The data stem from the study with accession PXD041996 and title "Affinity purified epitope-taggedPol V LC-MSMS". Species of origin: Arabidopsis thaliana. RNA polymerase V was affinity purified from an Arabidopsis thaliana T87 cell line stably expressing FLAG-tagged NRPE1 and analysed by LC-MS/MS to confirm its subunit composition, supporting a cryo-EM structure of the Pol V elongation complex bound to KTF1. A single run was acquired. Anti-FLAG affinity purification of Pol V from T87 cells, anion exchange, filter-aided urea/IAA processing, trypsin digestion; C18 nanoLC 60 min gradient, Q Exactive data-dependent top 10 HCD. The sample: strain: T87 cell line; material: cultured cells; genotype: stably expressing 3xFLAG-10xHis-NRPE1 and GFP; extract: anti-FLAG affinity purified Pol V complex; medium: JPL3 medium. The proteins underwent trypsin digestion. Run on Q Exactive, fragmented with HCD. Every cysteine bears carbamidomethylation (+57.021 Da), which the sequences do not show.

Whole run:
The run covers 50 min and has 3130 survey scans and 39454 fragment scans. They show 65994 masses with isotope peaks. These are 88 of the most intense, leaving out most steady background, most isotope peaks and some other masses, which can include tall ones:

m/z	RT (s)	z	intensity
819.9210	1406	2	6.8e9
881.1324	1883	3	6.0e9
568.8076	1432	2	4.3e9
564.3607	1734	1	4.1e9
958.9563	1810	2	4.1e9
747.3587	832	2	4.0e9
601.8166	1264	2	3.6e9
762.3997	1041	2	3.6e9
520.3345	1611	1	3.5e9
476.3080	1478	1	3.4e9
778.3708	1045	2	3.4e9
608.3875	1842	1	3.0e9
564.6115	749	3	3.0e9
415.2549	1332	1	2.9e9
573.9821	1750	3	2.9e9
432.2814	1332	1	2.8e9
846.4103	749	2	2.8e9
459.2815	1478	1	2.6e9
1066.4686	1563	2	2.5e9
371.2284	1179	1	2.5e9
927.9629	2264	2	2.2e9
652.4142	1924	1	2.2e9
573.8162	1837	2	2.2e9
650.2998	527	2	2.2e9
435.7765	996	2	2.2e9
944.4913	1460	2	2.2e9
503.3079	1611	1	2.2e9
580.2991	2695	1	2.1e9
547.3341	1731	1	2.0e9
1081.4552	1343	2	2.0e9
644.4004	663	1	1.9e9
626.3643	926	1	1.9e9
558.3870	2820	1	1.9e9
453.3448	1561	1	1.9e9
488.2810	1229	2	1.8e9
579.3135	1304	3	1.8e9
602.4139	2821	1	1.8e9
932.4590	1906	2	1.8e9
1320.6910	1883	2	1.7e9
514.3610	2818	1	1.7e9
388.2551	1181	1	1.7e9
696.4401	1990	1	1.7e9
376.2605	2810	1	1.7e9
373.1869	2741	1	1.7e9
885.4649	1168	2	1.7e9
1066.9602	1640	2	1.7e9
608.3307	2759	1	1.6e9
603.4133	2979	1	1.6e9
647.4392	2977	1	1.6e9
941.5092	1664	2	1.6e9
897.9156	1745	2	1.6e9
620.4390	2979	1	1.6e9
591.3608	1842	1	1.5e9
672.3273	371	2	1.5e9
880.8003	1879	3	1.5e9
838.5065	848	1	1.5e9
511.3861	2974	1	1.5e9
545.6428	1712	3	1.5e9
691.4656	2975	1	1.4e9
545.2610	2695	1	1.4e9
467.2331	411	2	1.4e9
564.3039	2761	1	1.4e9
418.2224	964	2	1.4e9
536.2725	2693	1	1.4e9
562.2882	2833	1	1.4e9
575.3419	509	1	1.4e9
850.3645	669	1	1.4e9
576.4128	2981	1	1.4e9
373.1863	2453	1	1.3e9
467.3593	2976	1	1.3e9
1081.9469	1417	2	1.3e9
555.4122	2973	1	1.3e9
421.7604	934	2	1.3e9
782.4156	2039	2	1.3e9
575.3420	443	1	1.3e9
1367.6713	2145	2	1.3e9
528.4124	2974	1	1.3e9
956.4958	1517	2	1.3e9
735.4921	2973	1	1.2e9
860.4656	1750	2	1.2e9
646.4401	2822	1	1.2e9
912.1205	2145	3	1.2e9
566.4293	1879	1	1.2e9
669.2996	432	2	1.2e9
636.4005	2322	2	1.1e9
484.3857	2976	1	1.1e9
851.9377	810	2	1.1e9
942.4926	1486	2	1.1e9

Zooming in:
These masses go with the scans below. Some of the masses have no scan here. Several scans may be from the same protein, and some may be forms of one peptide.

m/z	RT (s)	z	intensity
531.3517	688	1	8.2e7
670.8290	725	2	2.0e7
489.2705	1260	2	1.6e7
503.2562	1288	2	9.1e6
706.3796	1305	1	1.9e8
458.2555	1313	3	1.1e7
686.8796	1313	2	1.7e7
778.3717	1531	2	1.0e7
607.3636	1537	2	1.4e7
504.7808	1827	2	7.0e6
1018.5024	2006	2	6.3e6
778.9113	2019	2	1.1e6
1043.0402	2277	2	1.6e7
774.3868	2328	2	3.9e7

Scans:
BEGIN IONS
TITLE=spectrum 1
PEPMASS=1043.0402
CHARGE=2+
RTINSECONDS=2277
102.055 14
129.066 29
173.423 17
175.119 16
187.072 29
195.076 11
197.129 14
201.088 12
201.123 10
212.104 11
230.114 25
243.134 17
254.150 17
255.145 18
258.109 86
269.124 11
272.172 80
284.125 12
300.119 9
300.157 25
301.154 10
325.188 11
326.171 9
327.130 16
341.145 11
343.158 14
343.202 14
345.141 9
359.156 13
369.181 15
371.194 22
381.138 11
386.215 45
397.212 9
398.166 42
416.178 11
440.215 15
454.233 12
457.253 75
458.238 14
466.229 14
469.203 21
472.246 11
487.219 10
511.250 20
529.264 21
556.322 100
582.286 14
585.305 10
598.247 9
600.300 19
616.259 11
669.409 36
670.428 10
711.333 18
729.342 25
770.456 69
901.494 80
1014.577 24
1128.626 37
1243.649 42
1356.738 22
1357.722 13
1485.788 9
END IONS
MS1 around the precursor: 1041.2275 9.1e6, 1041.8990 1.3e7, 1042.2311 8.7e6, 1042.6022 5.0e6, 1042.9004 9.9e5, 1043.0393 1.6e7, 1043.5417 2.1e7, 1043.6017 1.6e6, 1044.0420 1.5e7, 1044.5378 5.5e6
Marked peaks:
* 556.322 = y(5)
* 258.109 = b(3)
* 901.494 = y(8)
* 272.172 = y(2)
* 457.253 = y(4)
* 770.456 = y(7)
* 386.215 = y(3)
* 1243.649 = y(11)
* 1128.626 = y(10)
* 669.409 = y(6)
* 129.066 = b(2)
* 187.072 = internal GE
* 729.342 = b(8)
* 300.157 = internal GEL
* 230.114 = a(3)
* 1014.577 = y(9)
* 371.194 = b(4)
* 1356.738 = y(12)
* 529.264 = b(6)
* 511.250 = b(6)-H2O
* 600.300 = b(7)
* 711.333 = b(8)-H2O
* 255.145 = y(2)-NH3
* 243.134 = internal EL
* 175.119 = y(1)
* 440.215 = b(5)-H2O
* 582.286 = b(7)-H2O
* 102.055 = imm(E)
* 359.156 = internal SAAE
* 201.088 = internal AE
* 212.104 = internal NP
* 201.123 = internal LS
* 1485.788 = y(13)
Assignment: AGELSAAEIDNLMTIVANPR, probability 0.99
From: Small ribosomal subunit protein uS13z/uS13y/uS13x (RPS18A, P34788)

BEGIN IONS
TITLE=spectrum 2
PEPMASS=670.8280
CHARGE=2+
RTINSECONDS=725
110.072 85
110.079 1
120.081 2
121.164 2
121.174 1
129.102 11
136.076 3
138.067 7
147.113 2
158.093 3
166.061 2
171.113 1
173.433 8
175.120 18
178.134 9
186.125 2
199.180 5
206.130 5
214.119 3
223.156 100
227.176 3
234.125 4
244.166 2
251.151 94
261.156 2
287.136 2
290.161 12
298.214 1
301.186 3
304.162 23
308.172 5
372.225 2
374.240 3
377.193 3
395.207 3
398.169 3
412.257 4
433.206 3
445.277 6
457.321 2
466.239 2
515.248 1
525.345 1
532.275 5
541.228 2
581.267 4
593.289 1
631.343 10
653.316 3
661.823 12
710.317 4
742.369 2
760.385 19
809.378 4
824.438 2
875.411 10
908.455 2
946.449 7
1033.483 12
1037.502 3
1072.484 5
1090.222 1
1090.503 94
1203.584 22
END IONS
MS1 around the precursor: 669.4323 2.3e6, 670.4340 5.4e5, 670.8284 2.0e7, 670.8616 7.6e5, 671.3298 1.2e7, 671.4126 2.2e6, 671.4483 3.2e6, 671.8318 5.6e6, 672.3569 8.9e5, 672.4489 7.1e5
Marked peaks:
* 223.156 = a(2)
* 1090.503 = y(10)
* 251.151 = b(2)
* 110.072 = imm(H)
* 304.162 = y(2)
* 1203.584 = y(11)
* 760.385 = y(6)
* 175.120 = y(1)
* 1033.483 = y(9)
* 661.823 = precursor-H2O++
* 290.161 = b(3)-H2O
* 875.411 = y(7)
* 631.343 = y(5)
* 946.449 = y(8)
* 308.172 = b(3)
* 532.275 = y(4)
* 1072.484 = y(10)-H2O
* 710.317 = b(7)
* 809.378 = b(8)
* 581.267 = b(6)
* 1037.502 = b(10)
* 433.206 = y(3)
* 158.093 = y(1)-NH3
* 377.193 = b(4)-H2O
* 395.207 = b(4)
* 742.369 = y(6)-H2O
* 287.136 = y(2)-NH3
* 908.455 = b(9)
* 466.239 = b(5)
* 515.248 = y(4)-NH3
* 593.289 = y(11)-H2O++
* 171.113 = internal LG
Assignment: HLGSADEVVEER, probability 0.99
From: T-complex protein 1 subunit alpha (CCT1, P28769)

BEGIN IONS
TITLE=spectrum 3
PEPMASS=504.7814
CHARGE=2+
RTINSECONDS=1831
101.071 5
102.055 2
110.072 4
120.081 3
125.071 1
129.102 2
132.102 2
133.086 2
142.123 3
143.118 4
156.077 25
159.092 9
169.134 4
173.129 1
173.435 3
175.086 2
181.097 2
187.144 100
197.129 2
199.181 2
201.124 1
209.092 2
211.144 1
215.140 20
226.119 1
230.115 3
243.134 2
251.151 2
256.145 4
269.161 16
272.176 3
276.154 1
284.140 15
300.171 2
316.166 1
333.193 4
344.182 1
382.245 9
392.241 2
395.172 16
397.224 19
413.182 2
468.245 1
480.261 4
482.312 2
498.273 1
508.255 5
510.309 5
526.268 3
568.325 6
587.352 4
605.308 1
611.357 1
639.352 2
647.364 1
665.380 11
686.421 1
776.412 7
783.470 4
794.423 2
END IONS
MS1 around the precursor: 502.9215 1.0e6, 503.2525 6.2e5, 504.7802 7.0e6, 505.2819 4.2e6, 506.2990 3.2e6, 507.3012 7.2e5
Marked peaks:
* 187.144 = a(2)
* 156.077 = y(1)
* 215.140 = b(2)
* 397.224 = internal PWL
* 269.161 = y(2)
* 395.172 = internal EPW-H2O
* 284.140 = internal PW
* 665.380 = y(5)
* 159.092 = imm(W)
* 382.245 = y(3)
* 776.412 = y(6)-H2O
* 568.325 = y(4)
* 510.309 = internal PWLL
* 110.072 = imm(H)
* 333.193 = y(5)++
* 256.145 = internal PW-CO
* 272.176 = internal WL-CO
* 526.268 = internal IEPW
* 300.171 = internal WL
* 251.151 = y(2)-H2O
* 794.423 = y(6)
* 197.129 = b(2)-H2O
* 413.182 = internal EPW
* 243.134 = internal IE
* 102.055 = imm(E)
* 344.182 = b(3)
Assignment: TIEPWLLH, probability 0.99
From: Bifunctional riboflavin kinase/FMN phosphatase (FHY, Q84MD8)

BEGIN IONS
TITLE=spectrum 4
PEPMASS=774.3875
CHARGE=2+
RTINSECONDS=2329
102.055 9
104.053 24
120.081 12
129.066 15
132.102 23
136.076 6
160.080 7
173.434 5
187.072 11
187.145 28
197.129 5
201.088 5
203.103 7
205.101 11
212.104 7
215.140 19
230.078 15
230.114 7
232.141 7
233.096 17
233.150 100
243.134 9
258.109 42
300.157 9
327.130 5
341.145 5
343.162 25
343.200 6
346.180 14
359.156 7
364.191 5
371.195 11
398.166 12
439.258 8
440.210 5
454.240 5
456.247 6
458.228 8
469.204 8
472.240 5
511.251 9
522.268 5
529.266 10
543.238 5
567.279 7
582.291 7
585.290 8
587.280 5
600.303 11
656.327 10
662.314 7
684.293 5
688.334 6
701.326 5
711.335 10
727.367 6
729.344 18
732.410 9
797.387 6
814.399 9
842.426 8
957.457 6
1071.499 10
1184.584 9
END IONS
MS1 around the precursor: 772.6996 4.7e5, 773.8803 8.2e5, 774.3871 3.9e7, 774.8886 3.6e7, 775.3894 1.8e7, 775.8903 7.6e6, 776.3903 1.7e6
Compared with scan 1, this peptide measures about 537.31 Da lighter. Shared peaks include that scan's b(2), b(3), b(4), b(6), b(7) and b(8). Moved by the same mass: that scan's y(6) to 132.102 (y(1) here), y(7) to 233.150 (y(2) here), y(8) to 364.191 (y(3) here).
Marked peaks:
* 233.150 = y(2)
* 258.109 = b(3)
* 343.162 = internal IDN
* 104.053 = imm(M)
* 132.102 = y(1)
* 215.140 = y(2)-H2O
* 729.344 = b(8)
* 233.096 = internal MT
* 129.066 = b(2)
* 230.078 = internal DN
* 346.180 = y(3)-H2O
* 371.195 = b(4)
* 187.072 = internal GE
* 205.101 = internal MT-CO
* 600.303 = b(7)
* 1071.499 = b(11)
* 711.335 = b(8)-H2O
* 529.266 = b(6)
* 511.251 = b(6)-H2O
* 243.134 = internal EL
* 1184.584 = b(12)
* 102.055 = imm(E)
* 300.157 = internal GEL
* 842.426 = b(9)
* 458.228 = b(5)
* 230.114 = a(3)
* 359.156 = internal SAAE
* 582.291 = b(7)-H2O
* 957.457 = b(10)
* 456.247 = internal IDNL
* 688.334 = y(6)-H2O
* 343.200 = a(4)
* 364.191 = y(3)
* 201.088 = internal AE
Assignment: AGELSAAEIDNLMTI, probability 0.99
From: Small ribosomal subunit protein uS13z/uS13y/uS13x (RPS18A, P34788)

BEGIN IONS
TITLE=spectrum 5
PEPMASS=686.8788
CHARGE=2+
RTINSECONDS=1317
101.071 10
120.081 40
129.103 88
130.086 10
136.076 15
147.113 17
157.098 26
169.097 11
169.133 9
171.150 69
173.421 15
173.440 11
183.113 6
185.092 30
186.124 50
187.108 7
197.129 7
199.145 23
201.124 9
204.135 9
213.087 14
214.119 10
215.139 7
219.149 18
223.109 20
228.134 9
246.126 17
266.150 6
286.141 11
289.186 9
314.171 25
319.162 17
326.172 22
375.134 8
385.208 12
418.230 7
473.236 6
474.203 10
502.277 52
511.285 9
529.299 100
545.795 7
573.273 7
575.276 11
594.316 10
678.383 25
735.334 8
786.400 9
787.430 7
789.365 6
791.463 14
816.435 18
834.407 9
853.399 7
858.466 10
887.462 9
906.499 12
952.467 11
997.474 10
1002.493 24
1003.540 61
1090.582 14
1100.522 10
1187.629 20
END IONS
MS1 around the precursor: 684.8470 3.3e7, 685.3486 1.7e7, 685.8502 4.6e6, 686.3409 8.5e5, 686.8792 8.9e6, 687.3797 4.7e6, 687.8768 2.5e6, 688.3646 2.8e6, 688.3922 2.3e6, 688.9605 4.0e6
Marked peaks:
* 129.103 = y(1)-H2O
* 1003.540 = y(9)
* 502.277 = y(9)++
* 186.124 = b(2)
* 120.081 = imm(F)
* 678.383 = y(6)
* 314.171 = internal LEA
* 326.172 = internal PDI
* 1187.629 = y(11)
* 147.113 = y(1)
* 1090.582 = y(10)
* 791.463 = y(7)
* 385.208 = internal LEAA
* 906.499 = y(8)
* 169.097 = b(2)-NH3
* 594.316 = y(11)++
* 130.086 = y(1)-NH3
* 201.124 = y(2)-NH3
* 289.186 = y(3)
* 418.230 = y(4)
* 545.795 = y(10)++
* 473.236 = internal PDIF
* 266.150 = b(3)-NH3
Assignment: GKPSPDIFLEAAK, probability 0.99
From: Bifunctional riboflavin kinase/FMN phosphatase (FHY, Q84MD8)

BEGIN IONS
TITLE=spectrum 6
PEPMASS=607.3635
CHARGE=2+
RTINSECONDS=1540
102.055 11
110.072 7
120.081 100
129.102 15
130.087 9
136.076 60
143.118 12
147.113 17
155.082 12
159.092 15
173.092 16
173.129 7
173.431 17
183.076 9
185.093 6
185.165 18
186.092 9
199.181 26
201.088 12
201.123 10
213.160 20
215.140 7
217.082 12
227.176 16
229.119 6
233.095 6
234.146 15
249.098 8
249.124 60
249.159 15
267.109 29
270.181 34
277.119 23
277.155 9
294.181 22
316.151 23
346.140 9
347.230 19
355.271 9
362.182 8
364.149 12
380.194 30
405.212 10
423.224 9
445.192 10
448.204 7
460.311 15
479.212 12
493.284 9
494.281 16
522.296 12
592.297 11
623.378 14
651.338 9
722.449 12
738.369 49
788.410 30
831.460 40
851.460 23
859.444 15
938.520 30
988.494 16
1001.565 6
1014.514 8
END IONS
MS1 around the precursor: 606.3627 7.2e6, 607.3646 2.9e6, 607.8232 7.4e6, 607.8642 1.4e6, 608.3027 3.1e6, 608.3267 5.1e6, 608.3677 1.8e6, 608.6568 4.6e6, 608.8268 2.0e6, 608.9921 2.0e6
Marked peaks:
* 831.460 = y(8)
* 270.181 = b(3)
* 213.160 = b(2)
* 185.165 = a(2)
* 147.113 = y(1)
* 129.102 = y(1)-H2O
* 130.087 = y(1)-NH3
* 1001.565 = y(10)
Assignment: VLGIPTANLSTK, probability 0.90
From: Bifunctional riboflavin kinase/FMN phosphatase (FHY, Q84MD8)

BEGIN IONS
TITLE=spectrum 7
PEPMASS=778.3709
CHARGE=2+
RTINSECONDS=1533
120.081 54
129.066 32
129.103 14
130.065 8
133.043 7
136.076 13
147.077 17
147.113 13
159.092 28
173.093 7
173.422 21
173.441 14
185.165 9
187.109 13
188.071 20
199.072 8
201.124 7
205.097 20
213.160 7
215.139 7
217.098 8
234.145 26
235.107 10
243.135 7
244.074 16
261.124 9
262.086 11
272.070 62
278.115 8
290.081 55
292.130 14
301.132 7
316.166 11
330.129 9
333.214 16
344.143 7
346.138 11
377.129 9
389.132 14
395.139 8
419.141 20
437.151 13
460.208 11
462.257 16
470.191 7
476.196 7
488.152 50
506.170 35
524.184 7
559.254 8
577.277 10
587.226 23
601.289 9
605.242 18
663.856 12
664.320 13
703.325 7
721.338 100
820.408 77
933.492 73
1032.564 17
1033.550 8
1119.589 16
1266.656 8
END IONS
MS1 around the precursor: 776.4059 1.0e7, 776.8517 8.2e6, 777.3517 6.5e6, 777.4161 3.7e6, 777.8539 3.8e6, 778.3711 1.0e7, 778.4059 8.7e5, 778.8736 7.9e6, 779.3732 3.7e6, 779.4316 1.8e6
Marked peaks:
* 721.338 = y(7)
* 820.408 = y(8)
* 933.492 = y(9)
* 272.070 = b(2)-H2O
* 290.081 = b(2)
* 120.081 = imm(F)
* 506.170 = b(4)-H2O
* 234.145 = y(2)
* 419.141 = b(3)-H2O
* 605.242 = b(5)-H2O
* 1032.564 = y(10)
* 1119.589 = y(11)
* 462.257 = y(4)
* 333.214 = y(3)
* 129.103 = y(1)-H2O
* 389.132 = internal GSDE
* 664.320 = y(6)
* 437.151 = b(3)
* 147.113 = y(1)
* 187.109 = internal SV
* 262.086 = a(2)
* 235.107 = internal FS
* 577.277 = y(5)
* 377.129 = internal CFS-H2O
* 185.165 = internal VI-CO
* 1266.656 = y(12)
* 217.098 = internal FS-H2O
* 395.139 = internal CFS
* 703.325 = y(7)-H2O
* 213.160 = internal VI
* 133.043 = imm(C(cam))
* 524.184 = b(4)
Assignment: ECFSVIVGSDEVSK, probability 0.99
From: Bifunctional riboflavin kinase/FMN phosphatase (FHY, Q84MD8)

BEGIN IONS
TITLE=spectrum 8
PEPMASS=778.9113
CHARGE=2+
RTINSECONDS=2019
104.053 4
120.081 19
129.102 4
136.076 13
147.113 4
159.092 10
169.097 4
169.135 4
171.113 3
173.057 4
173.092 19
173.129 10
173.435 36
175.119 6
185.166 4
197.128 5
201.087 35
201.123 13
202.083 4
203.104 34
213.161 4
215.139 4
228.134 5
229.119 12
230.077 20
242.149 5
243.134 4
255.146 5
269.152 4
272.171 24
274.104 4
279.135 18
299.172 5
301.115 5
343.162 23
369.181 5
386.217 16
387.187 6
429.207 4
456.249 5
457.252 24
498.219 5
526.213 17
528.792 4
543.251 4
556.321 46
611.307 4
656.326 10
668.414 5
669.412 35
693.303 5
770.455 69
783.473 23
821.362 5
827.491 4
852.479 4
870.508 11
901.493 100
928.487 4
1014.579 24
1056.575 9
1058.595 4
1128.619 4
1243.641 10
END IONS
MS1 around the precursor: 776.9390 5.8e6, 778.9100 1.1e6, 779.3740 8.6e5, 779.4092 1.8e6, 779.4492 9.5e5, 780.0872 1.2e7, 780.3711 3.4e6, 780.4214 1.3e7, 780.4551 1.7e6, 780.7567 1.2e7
Relative to scan 1, the neutral mass is about 528.26 Da lighter. The peaks in common include scan 1's y(4), y(5), y(6), y(7), y(8), y(9), y(10) and y(11). Shifted by that mass: scan 1's b(8) to 201.087 (b(2) here).
Marked peaks:
* 901.493 = y(8)
* 770.455 = y(7)
* 556.321 = y(5)
* 669.412 = y(6)
* 201.087 = b(2)
* 1014.579 = y(9)
* 272.171 = y(2)
* 457.252 = y(4)
* 343.162 = internal IDN
* 230.077 = internal DN
* 173.092 = a(2)
* 526.213 = b(5)-NH3
* 386.217 = y(3)
* 201.123 = internal ID-CO
* 229.119 = internal ID
* 656.326 = b(6)
* 1243.641 = y(11)
* 175.119 = y(1)
* 255.146 = y(2)-NH3
* 197.128 = internal TI-H2O
* 228.134 = internal NL
* 456.249 = internal IDNL
* 1128.619 = y(10)
* 185.166 = internal IV-CO
* 104.053 = imm(M)
* 215.139 = internal TI
* 213.161 = internal IV
* 243.134 = internal EI
* 202.083 = internal DN-CO
* 171.113 = internal VA
Assignment: AEIDNLMTIVANPR, probability 0.99
From: Small ribosomal subunit protein uS13z/uS13y/uS13x (RPS18A, P34788)

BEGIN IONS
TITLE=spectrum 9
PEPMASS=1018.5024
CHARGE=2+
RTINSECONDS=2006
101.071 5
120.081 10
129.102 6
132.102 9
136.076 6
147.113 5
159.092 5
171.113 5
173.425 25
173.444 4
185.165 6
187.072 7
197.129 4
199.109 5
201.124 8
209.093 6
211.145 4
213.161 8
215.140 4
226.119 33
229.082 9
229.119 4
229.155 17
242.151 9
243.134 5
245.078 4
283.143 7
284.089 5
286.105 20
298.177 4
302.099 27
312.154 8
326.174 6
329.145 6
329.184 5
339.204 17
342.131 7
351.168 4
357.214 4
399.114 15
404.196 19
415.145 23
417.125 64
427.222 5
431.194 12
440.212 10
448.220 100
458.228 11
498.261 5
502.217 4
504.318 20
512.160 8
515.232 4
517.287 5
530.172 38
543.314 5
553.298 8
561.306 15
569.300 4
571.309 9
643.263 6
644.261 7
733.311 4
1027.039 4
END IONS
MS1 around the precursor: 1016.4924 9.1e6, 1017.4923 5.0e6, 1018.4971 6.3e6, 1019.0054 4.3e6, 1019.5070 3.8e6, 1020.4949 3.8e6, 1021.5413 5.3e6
Marked peaks:
* 404.196 = y(3)
* 136.076 = imm(Y)
* 129.102 = y(1)-H2O
* 427.222 = b(4)
* 171.113 = a(2)
* 517.287 = y(4)
* 147.113 = y(1)
* 199.109 = b(2)
* 498.261 = b(5)
* 298.177 = b(3)
* 569.300 = b(6)
Assignment: TPVEAATTIVEDYELPCK, probability 0.90
From: Bifunctional riboflavin kinase/FMN phosphatase (FHY, Q84MD8)

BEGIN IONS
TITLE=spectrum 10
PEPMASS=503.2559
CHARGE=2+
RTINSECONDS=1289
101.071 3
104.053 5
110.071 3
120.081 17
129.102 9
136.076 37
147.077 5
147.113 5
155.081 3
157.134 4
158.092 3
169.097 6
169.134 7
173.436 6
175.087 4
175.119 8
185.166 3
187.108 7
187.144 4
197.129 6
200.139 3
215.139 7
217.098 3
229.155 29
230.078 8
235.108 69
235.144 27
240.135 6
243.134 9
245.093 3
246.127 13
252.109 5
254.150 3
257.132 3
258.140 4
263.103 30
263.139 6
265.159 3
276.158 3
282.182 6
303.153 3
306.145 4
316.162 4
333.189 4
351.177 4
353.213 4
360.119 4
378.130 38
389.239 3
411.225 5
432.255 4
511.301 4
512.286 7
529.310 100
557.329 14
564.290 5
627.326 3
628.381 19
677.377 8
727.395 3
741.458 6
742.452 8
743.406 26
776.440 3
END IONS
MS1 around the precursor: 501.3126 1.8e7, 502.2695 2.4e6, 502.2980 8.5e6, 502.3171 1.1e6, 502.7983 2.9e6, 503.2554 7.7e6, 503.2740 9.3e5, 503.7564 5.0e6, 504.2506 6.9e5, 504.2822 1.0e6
Marked peaks:
* 529.310 = y(5)
* 235.108 = a(2)
* 378.130 = b(3)
* 263.103 = b(2)
* 743.406 = y(7)
* 628.381 = y(6)
* 120.081 = imm(F)
* 175.119 = y(1)
* 512.286 = y(5)-NH3
* 169.134 = internal VP-CO
* 197.129 = internal VP
* 411.225 = internal DVPV
* 432.255 = y(4)
* 316.162 = y(3)-NH3
* 333.189 = y(3)
* 360.119 = b(3)-H2O
* 511.301 = y(5)-H2O
* 265.159 = y(5)++
* 158.092 = y(1)-NH3
* 245.093 = b(2)-H2O
* 254.150 = internal PVG
Assignment: DFDVPVGTR, probability 0.99
From: NADH dehydrogenase [ubiquinone] iron-sulfur protein 2 (NAD7, P93306)

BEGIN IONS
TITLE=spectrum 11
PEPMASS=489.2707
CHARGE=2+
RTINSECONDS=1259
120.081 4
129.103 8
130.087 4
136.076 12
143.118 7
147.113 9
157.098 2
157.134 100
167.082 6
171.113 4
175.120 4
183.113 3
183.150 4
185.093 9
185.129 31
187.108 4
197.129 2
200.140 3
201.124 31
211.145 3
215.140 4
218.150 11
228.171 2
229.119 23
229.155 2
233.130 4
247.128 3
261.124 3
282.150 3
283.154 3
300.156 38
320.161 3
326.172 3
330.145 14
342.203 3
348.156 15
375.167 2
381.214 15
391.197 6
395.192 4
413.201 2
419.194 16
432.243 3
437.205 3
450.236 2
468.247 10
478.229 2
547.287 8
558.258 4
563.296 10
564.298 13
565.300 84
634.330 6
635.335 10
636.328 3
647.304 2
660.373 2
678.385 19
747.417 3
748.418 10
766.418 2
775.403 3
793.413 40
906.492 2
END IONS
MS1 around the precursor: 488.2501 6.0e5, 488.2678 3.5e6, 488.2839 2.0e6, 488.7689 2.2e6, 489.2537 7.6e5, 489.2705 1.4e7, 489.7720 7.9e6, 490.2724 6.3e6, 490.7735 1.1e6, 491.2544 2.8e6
Marked peaks:
* 157.134 = a(2)
* 565.300 = y(5)
* 793.413 = y(7)
* 300.156 = b(3)
* 201.124 = y(2)-NH3
* 185.129 = b(2)
* 229.119 = internal LD
* 678.385 = y(6)
* 419.194 = internal PSYA
* 381.214 = y(3)
* 348.156 = internal PSY
* 330.145 = internal PSY-H2O
* 136.076 = imm(Y)
* 218.150 = y(2)
* 468.247 = y(4)
* 185.093 = internal PS
* 147.113 = y(1)
* 129.103 = y(1)-H2O
* 547.287 = y(5)-H2O
* 167.082 = internal PS-H2O
* 183.150 = internal LP-CO
* 130.087 = y(1)-NH3
* 342.203 = internal LDL
* 326.172 = internal DLP
* 775.403 = y(7)-H2O
* 211.145 = internal LP
* 283.154 = y(5)++
* 200.140 = y(2)-H2O
* 660.373 = y(6)-H2O
* 906.492 = y(8)
* 450.236 = y(4)-H2O
* 157.098 = internal PS-CO
Assignment: ALDLPSYAK, probability 0.99
From: Bifunctional riboflavin kinase/FMN phosphatase (FHY, Q84MD8)

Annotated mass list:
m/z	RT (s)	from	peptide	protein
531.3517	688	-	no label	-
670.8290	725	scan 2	HLGSADEVVEER	CCT1
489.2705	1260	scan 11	ALDLPSYAK	FHY
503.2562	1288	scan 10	DFDVPVGTR	NAD7
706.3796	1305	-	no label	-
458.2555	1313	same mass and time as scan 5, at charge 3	GKPSPDIFLEAAK	FHY
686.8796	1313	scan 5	GKPSPDIFLEAAK	FHY
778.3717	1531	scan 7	ECFSVIVGSDEVSK	FHY
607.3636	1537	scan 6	VLGIPTANLSTK	FHY
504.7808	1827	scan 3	TIEPWLLH	FHY
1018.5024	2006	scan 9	TPVEAATTIVEDYELPCK	FHY
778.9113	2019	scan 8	AEIDNLMTIVANPR	RPS18A
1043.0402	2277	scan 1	AGELSAAEIDNLMTIVANPR	RPS18A
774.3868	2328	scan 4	AGELSAAEIDNLMTI	RPS18A

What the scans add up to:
- Scans 1, 4 and 8: 3 peptides of Small ribosomal subunit protein uS13z/uS13y/uS13x (RPS18A, P34788). These scans cover residues 56-75 of its 152 residues.
- Scans 3, 5, 6, 7, 9 and 11: 6 peptides of Bifunctional riboflavin kinase/FMN phosphatase (FHY, Q84MD8). These scans cover residues 56-73, 135-161, 255-266, 310-317 and 362-370 of its 379 residues.